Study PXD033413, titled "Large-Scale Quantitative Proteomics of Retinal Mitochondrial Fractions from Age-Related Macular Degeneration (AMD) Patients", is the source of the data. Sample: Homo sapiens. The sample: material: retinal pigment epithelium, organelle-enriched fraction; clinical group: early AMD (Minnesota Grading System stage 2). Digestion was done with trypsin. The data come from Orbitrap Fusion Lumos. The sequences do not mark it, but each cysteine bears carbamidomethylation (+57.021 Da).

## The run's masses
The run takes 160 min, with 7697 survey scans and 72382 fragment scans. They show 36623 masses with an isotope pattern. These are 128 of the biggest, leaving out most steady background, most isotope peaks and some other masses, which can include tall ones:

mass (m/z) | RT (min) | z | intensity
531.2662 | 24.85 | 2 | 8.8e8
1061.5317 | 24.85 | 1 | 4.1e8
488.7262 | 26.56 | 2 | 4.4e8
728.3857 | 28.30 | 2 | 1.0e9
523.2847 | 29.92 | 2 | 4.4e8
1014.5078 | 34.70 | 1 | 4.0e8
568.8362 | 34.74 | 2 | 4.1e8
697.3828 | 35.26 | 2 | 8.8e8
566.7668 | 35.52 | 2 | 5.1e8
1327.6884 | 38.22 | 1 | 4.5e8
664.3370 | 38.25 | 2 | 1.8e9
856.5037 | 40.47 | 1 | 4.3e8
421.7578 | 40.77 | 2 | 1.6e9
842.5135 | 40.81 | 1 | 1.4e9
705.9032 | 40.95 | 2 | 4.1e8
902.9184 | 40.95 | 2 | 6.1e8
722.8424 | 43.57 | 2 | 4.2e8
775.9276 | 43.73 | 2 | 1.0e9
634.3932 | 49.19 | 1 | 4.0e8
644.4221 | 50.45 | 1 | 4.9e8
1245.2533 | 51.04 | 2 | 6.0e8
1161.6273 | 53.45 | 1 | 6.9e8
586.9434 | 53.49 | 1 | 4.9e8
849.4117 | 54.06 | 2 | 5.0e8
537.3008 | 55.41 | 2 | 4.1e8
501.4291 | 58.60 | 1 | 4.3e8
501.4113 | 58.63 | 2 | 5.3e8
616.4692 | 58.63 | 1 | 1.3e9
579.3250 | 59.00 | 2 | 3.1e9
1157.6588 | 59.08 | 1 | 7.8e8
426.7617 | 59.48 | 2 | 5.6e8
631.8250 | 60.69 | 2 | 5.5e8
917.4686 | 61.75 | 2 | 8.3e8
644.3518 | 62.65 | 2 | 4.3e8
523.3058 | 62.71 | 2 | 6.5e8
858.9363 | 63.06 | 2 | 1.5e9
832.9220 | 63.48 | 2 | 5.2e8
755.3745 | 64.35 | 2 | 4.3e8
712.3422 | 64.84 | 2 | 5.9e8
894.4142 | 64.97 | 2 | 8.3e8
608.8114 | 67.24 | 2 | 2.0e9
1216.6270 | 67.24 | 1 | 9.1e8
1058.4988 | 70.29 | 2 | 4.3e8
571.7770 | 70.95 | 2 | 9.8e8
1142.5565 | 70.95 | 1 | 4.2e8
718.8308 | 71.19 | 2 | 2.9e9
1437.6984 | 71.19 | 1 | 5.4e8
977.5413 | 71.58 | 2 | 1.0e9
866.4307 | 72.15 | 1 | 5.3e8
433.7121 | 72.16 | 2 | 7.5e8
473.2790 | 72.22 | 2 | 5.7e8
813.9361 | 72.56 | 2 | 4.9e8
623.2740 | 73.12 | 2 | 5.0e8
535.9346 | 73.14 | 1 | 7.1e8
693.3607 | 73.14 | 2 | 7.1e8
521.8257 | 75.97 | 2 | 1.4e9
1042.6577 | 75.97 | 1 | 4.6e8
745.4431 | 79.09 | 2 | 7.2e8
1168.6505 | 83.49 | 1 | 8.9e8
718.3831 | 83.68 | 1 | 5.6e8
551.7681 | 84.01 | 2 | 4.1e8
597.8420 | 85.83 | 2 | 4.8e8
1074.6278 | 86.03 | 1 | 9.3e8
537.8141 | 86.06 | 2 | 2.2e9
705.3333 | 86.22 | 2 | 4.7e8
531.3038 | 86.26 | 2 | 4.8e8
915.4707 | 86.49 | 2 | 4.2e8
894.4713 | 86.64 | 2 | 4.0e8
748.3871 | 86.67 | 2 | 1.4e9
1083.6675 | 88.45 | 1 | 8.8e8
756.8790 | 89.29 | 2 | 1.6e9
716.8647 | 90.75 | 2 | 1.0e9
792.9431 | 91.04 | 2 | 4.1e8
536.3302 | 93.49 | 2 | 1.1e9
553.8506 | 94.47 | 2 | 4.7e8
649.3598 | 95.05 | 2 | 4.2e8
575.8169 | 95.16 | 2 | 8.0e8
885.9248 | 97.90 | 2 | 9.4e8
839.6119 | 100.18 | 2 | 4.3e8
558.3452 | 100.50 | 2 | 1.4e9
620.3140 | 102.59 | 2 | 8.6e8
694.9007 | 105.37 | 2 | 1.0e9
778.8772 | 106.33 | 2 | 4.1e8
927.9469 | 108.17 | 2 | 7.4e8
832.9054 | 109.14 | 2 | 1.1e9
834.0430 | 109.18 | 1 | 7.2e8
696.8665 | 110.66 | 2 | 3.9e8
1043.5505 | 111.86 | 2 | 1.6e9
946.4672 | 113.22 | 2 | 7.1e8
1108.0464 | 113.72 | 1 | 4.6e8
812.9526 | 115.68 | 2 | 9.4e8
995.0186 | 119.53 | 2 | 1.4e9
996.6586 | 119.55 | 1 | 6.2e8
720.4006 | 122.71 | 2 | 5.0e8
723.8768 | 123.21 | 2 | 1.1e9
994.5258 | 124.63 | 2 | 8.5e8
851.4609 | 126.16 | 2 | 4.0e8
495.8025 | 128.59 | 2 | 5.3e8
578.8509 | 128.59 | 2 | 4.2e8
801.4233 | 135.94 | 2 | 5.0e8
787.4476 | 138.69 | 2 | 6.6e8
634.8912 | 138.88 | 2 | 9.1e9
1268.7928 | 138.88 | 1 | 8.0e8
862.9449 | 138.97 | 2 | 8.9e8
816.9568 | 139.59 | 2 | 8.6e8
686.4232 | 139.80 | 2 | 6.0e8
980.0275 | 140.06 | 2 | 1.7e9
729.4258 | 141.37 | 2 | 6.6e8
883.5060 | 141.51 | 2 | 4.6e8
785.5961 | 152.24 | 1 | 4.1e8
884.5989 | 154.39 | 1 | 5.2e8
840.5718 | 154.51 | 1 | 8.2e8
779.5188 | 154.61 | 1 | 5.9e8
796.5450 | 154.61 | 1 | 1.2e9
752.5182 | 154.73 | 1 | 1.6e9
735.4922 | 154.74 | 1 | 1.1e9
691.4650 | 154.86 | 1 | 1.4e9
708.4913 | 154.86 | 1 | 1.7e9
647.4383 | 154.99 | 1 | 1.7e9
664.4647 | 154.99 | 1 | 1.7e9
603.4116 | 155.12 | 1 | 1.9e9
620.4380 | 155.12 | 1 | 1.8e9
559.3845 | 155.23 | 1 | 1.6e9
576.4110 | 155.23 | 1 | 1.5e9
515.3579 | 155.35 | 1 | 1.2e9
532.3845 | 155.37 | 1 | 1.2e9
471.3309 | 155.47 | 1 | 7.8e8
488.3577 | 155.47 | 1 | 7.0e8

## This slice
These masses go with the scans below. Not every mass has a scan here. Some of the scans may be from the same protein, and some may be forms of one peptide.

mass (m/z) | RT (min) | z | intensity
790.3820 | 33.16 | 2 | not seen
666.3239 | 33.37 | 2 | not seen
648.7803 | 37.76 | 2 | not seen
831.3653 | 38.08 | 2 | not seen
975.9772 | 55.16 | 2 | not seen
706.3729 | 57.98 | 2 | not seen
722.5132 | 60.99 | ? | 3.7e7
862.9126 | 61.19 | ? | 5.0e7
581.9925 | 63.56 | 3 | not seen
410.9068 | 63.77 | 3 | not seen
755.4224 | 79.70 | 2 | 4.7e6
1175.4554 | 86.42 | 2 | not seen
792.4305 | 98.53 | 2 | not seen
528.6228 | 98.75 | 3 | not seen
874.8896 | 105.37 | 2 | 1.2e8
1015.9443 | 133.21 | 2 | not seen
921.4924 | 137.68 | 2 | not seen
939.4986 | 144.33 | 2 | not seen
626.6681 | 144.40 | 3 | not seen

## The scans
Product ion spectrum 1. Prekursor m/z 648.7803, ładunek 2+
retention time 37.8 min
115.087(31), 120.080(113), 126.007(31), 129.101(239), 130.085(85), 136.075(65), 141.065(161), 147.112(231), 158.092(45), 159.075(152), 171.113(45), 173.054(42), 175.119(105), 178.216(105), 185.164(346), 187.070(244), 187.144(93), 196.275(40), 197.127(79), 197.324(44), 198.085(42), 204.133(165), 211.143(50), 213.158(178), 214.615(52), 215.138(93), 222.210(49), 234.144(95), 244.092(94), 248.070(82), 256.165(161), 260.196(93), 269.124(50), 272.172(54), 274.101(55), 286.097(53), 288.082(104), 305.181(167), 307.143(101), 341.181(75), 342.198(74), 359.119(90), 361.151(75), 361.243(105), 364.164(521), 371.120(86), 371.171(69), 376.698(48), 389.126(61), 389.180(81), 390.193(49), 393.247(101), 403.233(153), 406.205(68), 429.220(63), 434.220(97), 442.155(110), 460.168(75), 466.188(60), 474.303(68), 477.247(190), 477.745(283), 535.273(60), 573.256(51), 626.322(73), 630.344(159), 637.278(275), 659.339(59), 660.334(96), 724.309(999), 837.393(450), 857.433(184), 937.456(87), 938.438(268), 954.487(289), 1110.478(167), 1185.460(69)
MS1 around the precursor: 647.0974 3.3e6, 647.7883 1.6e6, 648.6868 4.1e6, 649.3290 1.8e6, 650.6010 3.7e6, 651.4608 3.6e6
Peptide: ADGDTLSCICGK
Confidence: 0.99
Source protein: Inositol 1,4,5-trisphosphate receptor-interacting protein (ITPRIP, Q8IWB1)
Peaks accounted for:
* 147.112 = y1
* 204.133 = y2
* 364.164 = y3
* 477.247 = y4
* 637.278 = y5
* 724.309 = y6
* 837.393 = y7
* 938.438 = y8
* 1110.478 = y10
* 187.070 = b2
* 244.092 = b3
* 359.119 = b4
* 460.168 = b5
* 573.256 = b6
* 129.101 = y1-H2O
* 130.085 = y1-NH3
* 442.155 = b5-H2O
* 159.075 = a2
* 173.054 = internal DG
* 187.144 = internal TL-CO
* 197.127 = internal TL-H2O
* 215.138 = internal TL
* 248.070 = internal SC
* 274.101 = internal GDT
* 288.082 = internal DGD
* 361.151 = internal LSC
* 389.126 = internal DGDT

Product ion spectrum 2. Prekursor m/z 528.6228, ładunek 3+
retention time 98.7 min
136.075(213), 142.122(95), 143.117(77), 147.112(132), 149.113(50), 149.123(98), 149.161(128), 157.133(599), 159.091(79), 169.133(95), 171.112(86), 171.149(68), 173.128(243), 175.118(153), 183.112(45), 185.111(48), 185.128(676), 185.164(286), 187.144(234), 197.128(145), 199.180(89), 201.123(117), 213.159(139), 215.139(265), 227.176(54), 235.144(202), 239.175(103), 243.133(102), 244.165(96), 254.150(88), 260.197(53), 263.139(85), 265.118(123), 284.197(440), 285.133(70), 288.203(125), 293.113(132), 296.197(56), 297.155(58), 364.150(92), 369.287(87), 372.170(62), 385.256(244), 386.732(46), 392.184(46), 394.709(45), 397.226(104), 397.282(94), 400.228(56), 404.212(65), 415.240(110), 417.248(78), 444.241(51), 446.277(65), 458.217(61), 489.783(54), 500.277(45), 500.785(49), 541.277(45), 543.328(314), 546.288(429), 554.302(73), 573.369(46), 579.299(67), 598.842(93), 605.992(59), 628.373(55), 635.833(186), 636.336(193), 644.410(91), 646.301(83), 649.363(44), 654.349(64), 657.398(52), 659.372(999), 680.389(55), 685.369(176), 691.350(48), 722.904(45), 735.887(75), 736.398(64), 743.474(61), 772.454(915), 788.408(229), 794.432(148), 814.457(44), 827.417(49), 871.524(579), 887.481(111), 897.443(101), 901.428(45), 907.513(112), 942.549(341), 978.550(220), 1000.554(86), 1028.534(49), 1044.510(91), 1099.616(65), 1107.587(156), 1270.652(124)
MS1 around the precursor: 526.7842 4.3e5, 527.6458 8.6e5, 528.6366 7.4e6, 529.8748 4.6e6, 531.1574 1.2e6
Peptide: ITVYEALNHPWLK
Confidence: 0.99
Source protein: Peripheral plasma membrane protein CASK (CASK, O14936)
Peaks accounted for:
* 147.112 = y1
* 260.197 = y2
* 446.277 = y3
* 543.328 = y4
* 680.389 = y5
* 794.432 = y6
* 907.513 = y7
* 978.550 = y8
* 489.783 = y8^2
* 1107.587 = y9
* 554.302 = y9^2
* 1270.652 = y10
* 635.833 = y10^2
* 685.369 = y11^2
* 735.887 = y12^2
* 215.139 = b2
* 197.128 = b2-H2O
* 296.197 = b3-H2O
* 187.144 = a2
* 364.150 = internal YEA
* 392.184 = internal VYE
* 397.226 = internal PWL
* 136.075 = Imm-Y
* 159.091 = Imm-W
* 636.336 = y10^2 13C
Probable co-eluting peptide: LAVILEELR, charge 2, m/z 528.33; its peaks: y1 175.118, b2 185.128, b3 284.197, y2 288.203, b4 397.282, y3 417.248, y4 546.288, y5 659.372, y6 772.454, y7 871.524

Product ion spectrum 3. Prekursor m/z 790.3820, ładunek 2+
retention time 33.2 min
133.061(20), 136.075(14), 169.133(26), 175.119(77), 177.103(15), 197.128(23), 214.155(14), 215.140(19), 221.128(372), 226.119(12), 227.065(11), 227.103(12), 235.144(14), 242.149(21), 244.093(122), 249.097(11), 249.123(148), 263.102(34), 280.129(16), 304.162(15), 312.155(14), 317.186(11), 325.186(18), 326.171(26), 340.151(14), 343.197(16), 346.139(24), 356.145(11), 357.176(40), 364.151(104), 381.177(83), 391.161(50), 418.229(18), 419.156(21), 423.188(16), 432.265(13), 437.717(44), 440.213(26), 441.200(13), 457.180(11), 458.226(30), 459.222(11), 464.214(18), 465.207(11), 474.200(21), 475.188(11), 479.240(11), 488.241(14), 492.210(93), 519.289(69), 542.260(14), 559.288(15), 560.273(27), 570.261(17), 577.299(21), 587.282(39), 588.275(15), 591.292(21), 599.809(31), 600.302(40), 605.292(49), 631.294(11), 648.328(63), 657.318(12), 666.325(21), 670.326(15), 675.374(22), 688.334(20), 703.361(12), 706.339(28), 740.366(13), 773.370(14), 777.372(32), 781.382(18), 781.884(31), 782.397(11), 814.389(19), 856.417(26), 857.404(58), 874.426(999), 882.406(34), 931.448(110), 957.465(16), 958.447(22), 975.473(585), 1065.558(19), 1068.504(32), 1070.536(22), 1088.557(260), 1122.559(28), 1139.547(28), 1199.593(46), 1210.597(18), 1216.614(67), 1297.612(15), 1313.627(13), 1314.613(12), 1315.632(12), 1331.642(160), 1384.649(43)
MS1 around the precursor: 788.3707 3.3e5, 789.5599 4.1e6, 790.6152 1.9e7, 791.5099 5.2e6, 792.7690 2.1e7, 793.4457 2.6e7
Peptide: TFDQLTPEESKER
Confidence: 0.99
Source protein: Calumenin (CALU, O43852)
Peaks accounted for:
* 175.119 = y1
* 304.162 = y2
* 519.289 = y4
* 648.328 = y5
* 777.372 = y6
* 874.426 = y7
* 437.717 = y7^2
* 975.473 = y8
* 488.241 = y8^2
* 1088.557 = y9
* 1216.614 = y10
* 1331.642 = y11
* 666.325 = y11^2
* 249.123 = b2
* 364.151 = b3
* 492.210 = b4
* 605.292 = b5
* 706.339 = b6
* 856.417 = y7-H2O
* 857.404 = y7-NH3
* 957.465 = y8-H2O
* 958.447 = y8-NH3
* 479.240 = y8-H2O^2
* 1199.593 = y10-NH3
* 599.809 = y10-H2O^2
* 600.302 = y10-NH3^2
* 1313.627 = y11-H2O
* 1314.613 = y11-NH3
* 657.318 = y11-H2O^2
* 346.139 = b3-H2O
* 474.200 = b4-H2O
* 587.282 = b5-H2O
* 688.334 = b6-H2O
* 221.128 = a2
* 464.214 = a4
* 577.299 = a5
* 781.382 = parent-H2O^2
* 197.128 = internal LT-H2O
* 214.155 = internal QL-CO
* 215.140 = internal LT
* 227.103 = internal PE
* 242.149 = internal QL
* 244.093 = internal DQ
* 263.102 = internal FD
* 325.186 = internal QLT-H2O
* 343.197 = internal QLT
* 356.145 = internal PEE
* 357.176 = internal DQL
* 391.161 = internal FDQ
* 458.226 = internal DQLT
* 781.884 = parent-H2O^2 13C

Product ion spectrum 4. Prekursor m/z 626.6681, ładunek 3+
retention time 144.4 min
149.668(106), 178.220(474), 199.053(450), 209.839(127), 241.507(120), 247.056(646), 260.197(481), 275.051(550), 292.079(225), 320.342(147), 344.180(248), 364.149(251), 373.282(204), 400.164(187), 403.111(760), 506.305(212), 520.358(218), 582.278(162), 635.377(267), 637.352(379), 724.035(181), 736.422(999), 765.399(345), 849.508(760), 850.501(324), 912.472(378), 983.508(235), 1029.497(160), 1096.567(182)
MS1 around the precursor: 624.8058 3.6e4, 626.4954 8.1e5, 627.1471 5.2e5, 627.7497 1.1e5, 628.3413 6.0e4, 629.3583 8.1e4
Peptide: LSPDAVAQLAFQMAFLR
Confidence: 0.90
Source protein: Carnitine O-palmitoyltransferase 2, mitochondrial (CPT2, P23786)
Peaks accounted for:
* 506.305 = y4
* 637.352 = y5
* 765.399 = y6
* 912.472 = y7
* 983.508 = y8
* 1096.567 = b11-NH3

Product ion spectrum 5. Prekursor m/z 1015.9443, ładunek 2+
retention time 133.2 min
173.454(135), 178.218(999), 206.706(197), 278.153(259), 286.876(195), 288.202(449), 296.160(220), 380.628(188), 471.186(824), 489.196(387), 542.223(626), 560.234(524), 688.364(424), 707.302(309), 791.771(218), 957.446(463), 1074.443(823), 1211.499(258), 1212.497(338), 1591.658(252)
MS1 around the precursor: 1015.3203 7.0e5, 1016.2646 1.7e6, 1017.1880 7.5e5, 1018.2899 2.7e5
Peptide: (pyro)-EEFTAFLHPEEYDYMK
Confidence: 0.40
Source protein: Calumenin (CALU, O43852), if the peptide is right
Peaks accounted for:
* 278.153 = y2
* 1074.443 = y8
* 1211.499 = y9
* 489.196 = b4
* 560.234 = b5
* 707.302 = b6
* 957.446 = b8
* 471.186 = b4-H2O
* 542.223 = b5-H2O
* 1212.497 = y9 13C

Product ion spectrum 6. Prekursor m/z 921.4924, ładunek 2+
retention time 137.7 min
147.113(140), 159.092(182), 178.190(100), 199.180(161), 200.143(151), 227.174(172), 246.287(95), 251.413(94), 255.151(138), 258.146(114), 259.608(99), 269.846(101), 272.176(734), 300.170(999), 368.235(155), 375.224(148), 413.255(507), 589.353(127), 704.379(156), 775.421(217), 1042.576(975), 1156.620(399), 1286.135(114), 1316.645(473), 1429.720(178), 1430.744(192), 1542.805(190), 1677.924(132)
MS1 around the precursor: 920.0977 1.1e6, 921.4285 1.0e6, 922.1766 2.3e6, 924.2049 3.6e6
Peptide: WLLLCNPGLADTIVEK
Confidence: 0.99
Source protein: Glycogen phosphorylase, brain form (PYGB, P11216)
Peaks accounted for:
* 147.113 = y1
* 375.224 = y3
* 589.353 = y5
* 704.379 = y6
* 775.421 = y7
* 1042.576 = y10
* 1156.620 = y11
* 1316.645 = y12
* 1429.720 = y13
* 1542.805 = y14
* 300.170 = b2
* 413.255 = b3
* 258.146 = y2-H2O
* 272.176 = a2
* 199.180 = internal LL-CO
* 227.174 = internal LL
* 159.092 = Imm-W

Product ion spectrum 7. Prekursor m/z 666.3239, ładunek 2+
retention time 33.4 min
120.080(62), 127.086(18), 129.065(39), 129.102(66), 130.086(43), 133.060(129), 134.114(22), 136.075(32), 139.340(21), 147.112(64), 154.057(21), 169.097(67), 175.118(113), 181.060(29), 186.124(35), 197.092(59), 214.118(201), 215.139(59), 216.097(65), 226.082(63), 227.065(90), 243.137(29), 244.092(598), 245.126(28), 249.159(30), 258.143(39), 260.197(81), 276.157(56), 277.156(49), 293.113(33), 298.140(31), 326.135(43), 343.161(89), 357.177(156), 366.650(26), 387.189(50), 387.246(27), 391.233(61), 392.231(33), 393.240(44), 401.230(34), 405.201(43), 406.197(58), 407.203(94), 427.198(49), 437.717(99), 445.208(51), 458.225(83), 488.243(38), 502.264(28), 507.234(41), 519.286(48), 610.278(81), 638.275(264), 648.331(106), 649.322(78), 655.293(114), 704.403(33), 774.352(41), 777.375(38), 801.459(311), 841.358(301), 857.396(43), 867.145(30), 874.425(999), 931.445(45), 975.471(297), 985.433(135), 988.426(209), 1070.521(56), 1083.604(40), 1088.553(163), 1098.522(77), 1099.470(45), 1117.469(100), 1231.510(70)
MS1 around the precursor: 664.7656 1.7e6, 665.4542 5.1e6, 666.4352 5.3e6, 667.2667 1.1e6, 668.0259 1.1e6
Compared with scan 3, the neutral mass is about 248.12 Da lighter. Recurring here: scan 3's y4, y5, y6, y7, y7^2, y8, y8^2 and y9. Moved by the same mass: scan 3's b4 to 244.092 (b2 here), b5 to 357.177 (b3 here), b6 to 458.225 (b4 here).
Peptide: DQLTPEESKER
Confidence: 0.99
Source protein: Calumenin (CALU, O43852)
Peaks accounted for:
* 175.118 = y1
* 519.286 = y4
* 648.331 = y5
* 777.375 = y6
* 874.425 = y7
* 437.717 = y7^2
* 975.471 = y8
* 488.243 = y8^2
* 1088.553 = y9
* 244.092 = b2
* 357.177 = b3
* 458.225 = b4
* 502.264 = y4-NH3
* 857.396 = y7-NH3
* 226.082 = b2-H2O
* 227.065 = b2-NH3
* 216.097 = a2
* 215.139 = internal LT
* 258.143 = internal KE

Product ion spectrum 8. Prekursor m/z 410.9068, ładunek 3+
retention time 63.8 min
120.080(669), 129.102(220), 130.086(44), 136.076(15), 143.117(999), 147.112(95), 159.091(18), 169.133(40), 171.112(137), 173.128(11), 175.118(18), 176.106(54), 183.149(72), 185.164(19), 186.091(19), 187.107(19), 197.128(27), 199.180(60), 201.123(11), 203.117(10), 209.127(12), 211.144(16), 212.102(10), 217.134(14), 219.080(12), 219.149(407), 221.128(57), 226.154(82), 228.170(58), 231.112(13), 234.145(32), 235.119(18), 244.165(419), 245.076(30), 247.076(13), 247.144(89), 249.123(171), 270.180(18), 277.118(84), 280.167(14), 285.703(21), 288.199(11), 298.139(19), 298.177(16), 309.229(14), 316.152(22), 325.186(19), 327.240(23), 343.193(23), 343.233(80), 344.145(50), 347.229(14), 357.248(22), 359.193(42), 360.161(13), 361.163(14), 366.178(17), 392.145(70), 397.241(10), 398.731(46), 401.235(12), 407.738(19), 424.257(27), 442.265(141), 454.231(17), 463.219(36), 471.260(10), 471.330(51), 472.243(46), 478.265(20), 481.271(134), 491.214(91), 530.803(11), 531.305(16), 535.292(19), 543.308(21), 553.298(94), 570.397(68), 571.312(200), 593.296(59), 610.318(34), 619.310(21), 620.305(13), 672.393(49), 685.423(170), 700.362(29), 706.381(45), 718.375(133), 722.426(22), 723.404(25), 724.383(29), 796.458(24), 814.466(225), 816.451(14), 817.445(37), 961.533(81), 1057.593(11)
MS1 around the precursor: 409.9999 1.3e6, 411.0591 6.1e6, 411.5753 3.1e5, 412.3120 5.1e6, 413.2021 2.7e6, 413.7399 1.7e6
Peptide: GIVFEDVKVPK
Confidence: 0.99
Source protein: Medium-chain specific acyl-CoA dehydrogenase, mitochondrial (ACADM, P11310)
Peaks accounted for:
* 147.112 = y1
* 244.165 = y2
* 343.233 = y3
* 471.330 = y4
* 570.397 = y5
* 285.703 = y5^2
* 685.423 = y6
* 814.466 = y7
* 407.738 = y7^2
* 961.533 = y8
* 481.271 = y8^2
* 530.803 = y9^2
* 171.112 = b2
* 270.180 = b3
* 129.102 = y1-H2O
* 130.086 = y1-NH3
* 226.154 = y2-H2O
* 796.458 = y7-H2O
* 398.731 = y7-H2O^2
* 143.117 = a2
* 169.133 = internal VP-CO
* 197.128 = internal VP
* 219.149 = internal VF-CO
* 228.170 = internal VK
* 245.076 = internal ED
* 247.144 = internal VF
* 249.123 = internal FE-CO
* 277.118 = internal FE
* 327.240 = internal VKV
* 344.145 = internal EDV
* 392.145 = internal FED
* 442.265 = internal DVKV
* 472.243 = internal EDVK
* 491.214 = internal VFED
* 120.080 = Imm-F

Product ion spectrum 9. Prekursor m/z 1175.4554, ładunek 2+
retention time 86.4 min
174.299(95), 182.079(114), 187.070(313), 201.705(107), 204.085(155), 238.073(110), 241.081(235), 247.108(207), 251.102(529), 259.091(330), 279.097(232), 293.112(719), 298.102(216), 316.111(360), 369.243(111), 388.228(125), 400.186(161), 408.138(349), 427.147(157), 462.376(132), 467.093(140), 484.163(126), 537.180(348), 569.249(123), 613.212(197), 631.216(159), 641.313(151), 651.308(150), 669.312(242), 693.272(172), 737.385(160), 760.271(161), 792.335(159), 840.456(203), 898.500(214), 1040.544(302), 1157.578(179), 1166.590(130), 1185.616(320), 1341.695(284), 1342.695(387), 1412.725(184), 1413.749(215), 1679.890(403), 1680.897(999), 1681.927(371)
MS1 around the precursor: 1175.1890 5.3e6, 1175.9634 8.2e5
Peptide: no peptide assigned

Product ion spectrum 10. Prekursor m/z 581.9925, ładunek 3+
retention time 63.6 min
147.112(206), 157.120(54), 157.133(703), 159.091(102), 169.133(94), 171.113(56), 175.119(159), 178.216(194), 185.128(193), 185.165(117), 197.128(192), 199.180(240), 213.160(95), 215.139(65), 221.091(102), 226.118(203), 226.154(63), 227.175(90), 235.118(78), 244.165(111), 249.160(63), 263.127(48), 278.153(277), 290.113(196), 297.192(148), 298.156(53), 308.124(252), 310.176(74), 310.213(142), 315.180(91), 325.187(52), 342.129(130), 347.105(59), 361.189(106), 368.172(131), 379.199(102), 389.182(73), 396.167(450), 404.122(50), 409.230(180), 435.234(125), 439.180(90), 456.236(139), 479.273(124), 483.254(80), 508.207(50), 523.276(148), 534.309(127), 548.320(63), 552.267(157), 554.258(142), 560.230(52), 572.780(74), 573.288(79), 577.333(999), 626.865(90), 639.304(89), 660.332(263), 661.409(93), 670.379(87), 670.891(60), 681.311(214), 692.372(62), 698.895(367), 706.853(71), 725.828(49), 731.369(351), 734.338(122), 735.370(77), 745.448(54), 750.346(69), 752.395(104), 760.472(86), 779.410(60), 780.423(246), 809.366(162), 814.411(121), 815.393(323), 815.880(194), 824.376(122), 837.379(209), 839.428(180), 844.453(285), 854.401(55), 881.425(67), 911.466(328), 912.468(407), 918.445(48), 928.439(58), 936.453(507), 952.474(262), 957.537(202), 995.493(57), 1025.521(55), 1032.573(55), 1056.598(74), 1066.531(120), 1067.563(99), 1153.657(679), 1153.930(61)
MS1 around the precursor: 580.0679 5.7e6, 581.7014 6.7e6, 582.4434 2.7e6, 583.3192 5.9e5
Peptide: ALYGSVPVLLAHNPHR
Confidence: 0.99
Source protein: Neutral alpha-glucosidase AB (GANAB, Q14697)
Peaks accounted for:
* 175.119 = y1
* 409.230 = y3
* 523.276 = y4
* 660.332 = y5
* 731.369 = y6
* 844.453 = y7
* 957.537 = y8
* 479.273 = y8^2
* 1056.598 = y9
* 1153.657 = y10
* 577.333 = y10^2
* 626.865 = y11^2
* 670.379 = y12^2
* 698.895 = y13^2
* 780.423 = y14^2
* 185.128 = b2
* 157.133 = a2
* 290.113 = internal YGS-H2O
* 308.124 = internal YGS
* 310.213 = internal PVL

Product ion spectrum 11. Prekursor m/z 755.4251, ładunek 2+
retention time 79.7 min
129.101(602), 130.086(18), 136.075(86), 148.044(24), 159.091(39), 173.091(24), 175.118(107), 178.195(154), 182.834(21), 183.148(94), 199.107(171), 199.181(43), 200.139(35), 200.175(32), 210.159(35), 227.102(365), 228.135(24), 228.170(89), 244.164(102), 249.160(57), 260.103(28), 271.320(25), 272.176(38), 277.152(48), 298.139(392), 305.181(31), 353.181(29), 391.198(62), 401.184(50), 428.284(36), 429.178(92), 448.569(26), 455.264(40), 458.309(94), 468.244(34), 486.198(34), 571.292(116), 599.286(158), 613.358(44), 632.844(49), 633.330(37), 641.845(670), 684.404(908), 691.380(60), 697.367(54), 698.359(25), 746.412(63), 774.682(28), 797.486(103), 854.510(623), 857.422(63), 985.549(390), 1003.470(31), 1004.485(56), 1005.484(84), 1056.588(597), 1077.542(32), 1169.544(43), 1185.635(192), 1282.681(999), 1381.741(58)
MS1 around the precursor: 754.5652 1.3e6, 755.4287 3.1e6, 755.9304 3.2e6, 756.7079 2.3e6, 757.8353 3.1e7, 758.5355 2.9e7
Peptide: KVPEAMGLPEAVLR
Confidence: 0.99
Source protein: Inositol 1,4,5-trisphosphate receptor-interacting protein (ITPRIP, Q8IWB1)
Peaks accounted for:
* 175.118 = y1
* 458.309 = y4
* 684.404 = y6
* 797.486 = y7
* 854.510 = y8
* 985.549 = y9
* 1056.588 = y10
* 1185.635 = y11
* 1282.681 = y12
* 641.845 = y12^2
* 1381.741 = y13
* 691.380 = y13^2
* 228.170 = b2
* 632.844 = y12-H2O^2
* 633.330 = y12-NH3^2
* 210.159 = b2-H2O
* 200.175 = a2
* 199.107 = internal PE-CO
* 227.102 = internal PE
* 298.139 = internal PEA
* 429.178 = internal PEAM
* 486.198 = internal PEAMG
* 599.286 = internal PEAMGL

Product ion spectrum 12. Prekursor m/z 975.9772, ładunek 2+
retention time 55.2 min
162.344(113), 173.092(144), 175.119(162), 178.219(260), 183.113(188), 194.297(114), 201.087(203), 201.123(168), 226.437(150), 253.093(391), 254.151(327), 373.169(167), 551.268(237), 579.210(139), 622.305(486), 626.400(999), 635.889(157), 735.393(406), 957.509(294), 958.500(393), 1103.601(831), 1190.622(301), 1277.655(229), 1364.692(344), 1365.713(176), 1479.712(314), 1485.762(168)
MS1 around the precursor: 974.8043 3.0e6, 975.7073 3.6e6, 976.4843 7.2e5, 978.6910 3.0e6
Peptide: VTAEADSSSPTGILATSESK
Confidence: 0.90
Source protein: Shootin-1 (SHTN1, A0MZ66)
Peaks accounted for:
* 551.268 = y5
* 622.305 = y6
* 735.393 = y7
* 1103.601 = y11
* 1190.622 = y12
* 1277.655 = y13
* 1364.692 = y14
* 1479.712 = y15
* 201.123 = b2
* 183.113 = b2-H2O
* 254.151 = b3-H2O
* 173.092 = internal TA
* 201.087 = internal AE
* 373.169 = internal TAEA

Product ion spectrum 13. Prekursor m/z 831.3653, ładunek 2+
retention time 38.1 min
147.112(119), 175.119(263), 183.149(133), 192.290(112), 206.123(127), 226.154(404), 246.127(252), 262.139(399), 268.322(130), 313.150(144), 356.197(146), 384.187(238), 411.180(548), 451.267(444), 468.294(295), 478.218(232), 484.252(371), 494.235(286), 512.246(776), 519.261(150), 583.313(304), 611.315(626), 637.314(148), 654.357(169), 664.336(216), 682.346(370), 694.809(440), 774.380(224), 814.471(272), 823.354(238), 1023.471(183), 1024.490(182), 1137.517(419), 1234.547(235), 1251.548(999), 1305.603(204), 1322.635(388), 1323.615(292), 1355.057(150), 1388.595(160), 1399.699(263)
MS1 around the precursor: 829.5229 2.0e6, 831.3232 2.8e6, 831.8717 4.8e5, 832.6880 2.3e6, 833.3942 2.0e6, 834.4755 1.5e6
Peptide: CLHNNNFENALCR
Confidence: 0.99
Source protein: Cytochrome c oxidase assembly protein COX19 (COX19, Q49B96)
Peaks accounted for:
* 175.119 = y1
* 519.261 = y4
* 1023.471 = y8
* 512.246 = y8^2
* 1137.517 = y9
* 1251.548 = y10
* 1388.595 = y11
* 694.809 = y11^2
* 411.180 = b3
* 1234.547 = y10-NH3
* 246.127 = a2

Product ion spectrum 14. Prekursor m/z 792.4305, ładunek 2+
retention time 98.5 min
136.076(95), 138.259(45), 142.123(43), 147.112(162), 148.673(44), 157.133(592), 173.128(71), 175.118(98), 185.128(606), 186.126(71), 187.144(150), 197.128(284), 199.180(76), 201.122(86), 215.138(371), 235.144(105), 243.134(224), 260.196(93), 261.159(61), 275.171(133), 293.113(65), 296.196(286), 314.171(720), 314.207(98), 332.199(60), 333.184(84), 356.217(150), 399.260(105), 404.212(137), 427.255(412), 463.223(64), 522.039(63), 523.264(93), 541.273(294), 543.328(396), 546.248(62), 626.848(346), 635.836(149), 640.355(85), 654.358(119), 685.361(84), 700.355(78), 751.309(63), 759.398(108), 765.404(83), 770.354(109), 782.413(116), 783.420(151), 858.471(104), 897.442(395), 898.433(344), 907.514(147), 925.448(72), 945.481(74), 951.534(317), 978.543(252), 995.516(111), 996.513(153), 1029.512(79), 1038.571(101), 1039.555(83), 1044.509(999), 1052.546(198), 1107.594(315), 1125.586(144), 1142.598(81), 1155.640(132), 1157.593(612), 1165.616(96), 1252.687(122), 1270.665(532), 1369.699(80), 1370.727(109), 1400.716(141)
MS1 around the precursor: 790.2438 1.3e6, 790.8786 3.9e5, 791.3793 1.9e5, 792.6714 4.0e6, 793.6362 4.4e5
The same neutral mass as scan 2, in a different charge state and at about the same time. The peaks in common include that scan's y2, y4, y7, y8, y9, y10, y10^2 and y11^2.
Peptide: ITVYEALNHPWLK
Confidence: 0.99
Source protein: Peripheral plasma membrane protein CASK (CASK, O14936)
Peaks accounted for:
* 147.112 = y1
* 260.196 = y2
* 543.328 = y4
* 907.514 = y7
* 978.543 = y8
* 1107.594 = y9
* 1270.665 = y10
* 635.836 = y10^2
* 685.361 = y11^2
* 215.138 = b2
* 314.207 = b3
* 197.128 = b2-H2O
* 296.196 = b3-H2O
* 187.144 = a2
* 783.420 = parent-H2O^2
* 314.171 = internal EAL
* 136.076 = Imm-Y

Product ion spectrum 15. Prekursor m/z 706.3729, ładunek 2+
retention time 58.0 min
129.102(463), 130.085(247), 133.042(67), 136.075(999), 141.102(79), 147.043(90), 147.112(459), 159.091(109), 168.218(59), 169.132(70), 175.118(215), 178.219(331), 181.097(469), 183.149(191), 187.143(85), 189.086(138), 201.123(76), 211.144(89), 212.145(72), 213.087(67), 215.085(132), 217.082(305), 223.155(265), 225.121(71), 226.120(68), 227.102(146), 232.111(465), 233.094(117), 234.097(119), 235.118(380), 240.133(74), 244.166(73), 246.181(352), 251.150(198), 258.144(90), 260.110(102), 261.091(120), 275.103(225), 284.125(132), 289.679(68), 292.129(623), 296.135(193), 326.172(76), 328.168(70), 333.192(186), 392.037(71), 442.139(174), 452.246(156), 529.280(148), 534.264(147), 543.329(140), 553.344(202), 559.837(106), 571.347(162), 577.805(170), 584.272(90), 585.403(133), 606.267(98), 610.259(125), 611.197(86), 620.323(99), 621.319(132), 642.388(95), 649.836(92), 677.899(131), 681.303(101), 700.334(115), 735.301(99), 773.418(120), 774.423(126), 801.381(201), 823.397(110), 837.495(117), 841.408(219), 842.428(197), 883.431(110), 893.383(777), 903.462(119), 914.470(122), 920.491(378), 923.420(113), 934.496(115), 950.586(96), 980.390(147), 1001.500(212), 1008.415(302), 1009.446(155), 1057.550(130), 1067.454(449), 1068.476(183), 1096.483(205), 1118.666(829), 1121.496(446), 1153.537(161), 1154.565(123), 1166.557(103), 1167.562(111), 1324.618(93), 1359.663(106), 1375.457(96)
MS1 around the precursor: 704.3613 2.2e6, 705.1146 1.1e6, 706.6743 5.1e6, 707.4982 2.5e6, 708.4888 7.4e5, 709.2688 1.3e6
Peptide: VGTPHFMAPEVVK
Confidence: 0.99
Source protein: Peripheral plasma membrane protein CASK (CASK, O14936)
Peaks accounted for:
* 147.112 = y1
* 246.181 = y2
* 571.347 = y5
* 642.388 = y6
* 773.418 = y7
* 920.491 = y8
* 1057.550 = y9
* 529.280 = y9^2
* 577.805 = y10^2
* 258.144 = b3
* 841.408 = b8
* 1166.557 = b11
* 130.085 = y1-NH3
* 553.344 = y5-H2O
* 903.462 = y8-NH3
* 240.133 = b3-H2O
* 621.319 = b6-H2O
* 823.397 = b8-H2O
* 129.102 = a2
* 326.172 = internal PEV
* 1167.562 = b11 13C
Probable co-eluting peptide: HIGKPLLGGPFSLTTHTGER, charge 3, m/z 706.72; its peaks: y1 175.118, b2 251.150, y6 700.334, y7 801.381, y8 914.470, y9 1001.500, y13 1359.663

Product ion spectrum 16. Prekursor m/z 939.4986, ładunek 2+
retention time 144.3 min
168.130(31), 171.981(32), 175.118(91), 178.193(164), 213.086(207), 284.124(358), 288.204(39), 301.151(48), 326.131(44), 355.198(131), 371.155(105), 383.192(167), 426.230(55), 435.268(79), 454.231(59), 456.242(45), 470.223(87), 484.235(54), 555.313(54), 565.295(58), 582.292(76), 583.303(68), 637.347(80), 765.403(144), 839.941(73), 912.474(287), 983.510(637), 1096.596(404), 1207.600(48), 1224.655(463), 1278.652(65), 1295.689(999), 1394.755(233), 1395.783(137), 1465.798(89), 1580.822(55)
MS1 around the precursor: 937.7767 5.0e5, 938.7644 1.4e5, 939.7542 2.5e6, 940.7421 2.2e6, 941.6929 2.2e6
The same neutral mass as scan 4, at another charge and at about the same time. Recurring here: scan 4's y5, y6, y7 and y8.
Peptide: LSPDAVAQLAFQMAFLR
Confidence: 0.99
Source protein: Carnitine O-palmitoyltransferase 2, mitochondrial (CPT2, P23786)
Peaks accounted for:
* 175.118 = y1
* 288.204 = y2
* 435.268 = y3
* 637.347 = y5
* 765.403 = y6
* 912.474 = y7
* 983.510 = y8
* 1096.596 = y9
* 1224.655 = y10
* 1295.689 = y11
* 1394.755 = y12
* 1465.798 = y13
* 1580.822 = y14
* 484.235 = b5
* 583.303 = b6
* 1278.652 = y11-NH3
* 565.295 = b6-H2O
* 456.242 = a5
* 555.313 = a6
* 213.086 = internal PD
* 284.124 = internal PDA
* 371.155 = internal SPDA
* 383.192 = internal PDAV
* 454.231 = internal PDAVA

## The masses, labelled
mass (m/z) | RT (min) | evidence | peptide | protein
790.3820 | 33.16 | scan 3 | TFDQLTPEESKER | CALU
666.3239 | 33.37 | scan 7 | DQLTPEESKER | CALU
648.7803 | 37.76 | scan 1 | ADGDTLSCICGK | ITPRIP
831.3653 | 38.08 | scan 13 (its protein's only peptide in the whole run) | CLHNNNFENALCR | COX19 (rests on one peptide)
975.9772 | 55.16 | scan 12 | VTAEADSSSPTGILATSESK | SHTN1
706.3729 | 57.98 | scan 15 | VGTPHFMAPEVVK | CASK
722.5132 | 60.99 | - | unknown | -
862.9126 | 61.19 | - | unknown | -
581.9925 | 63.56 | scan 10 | ALYGSVPVLLAHNPHR | GANAB
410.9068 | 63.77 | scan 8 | GIVFEDVKVPK | ACADM
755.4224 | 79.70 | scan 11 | KVPEAMGLPEAVLR | ITPRIP
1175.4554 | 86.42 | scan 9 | unknown | -
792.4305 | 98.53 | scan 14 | ITVYEALNHPWLK | CASK
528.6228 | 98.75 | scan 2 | ITVYEALNHPWLK | CASK
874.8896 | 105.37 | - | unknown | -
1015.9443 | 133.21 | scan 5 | (pyro)-EEFTAFLHPEEYDYMK (only a guess) | CALU, if the peptide is right
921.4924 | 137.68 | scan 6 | WLLLCNPGLADTIVEK | PYGB
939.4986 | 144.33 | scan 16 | LSPDAVAQLAFQMAFLR | CPT2
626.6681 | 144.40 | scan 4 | LSPDAVAQLAFQMAFLR | CPT2

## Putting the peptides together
- Scans 1 and 11: 2 peptides of Inositol 1,4,5-trisphosphate receptor-interacting protein (ITPRIP, Q8IWB1). These scans cover residues 248-259 and 483-496 of its 547 residues.
- Scans 2, 14 and 15: 2 peptides of Peripheral plasma membrane protein CASK (CASK, O14936). These scans cover residues 180-192 and 265-277 of its 926 residues.
- Scans 3 and 7: 2 peptides of Calumenin (CALU, O43852). These scans cover residues 60-72 of its 315 residues. Scan 5 may belong here too.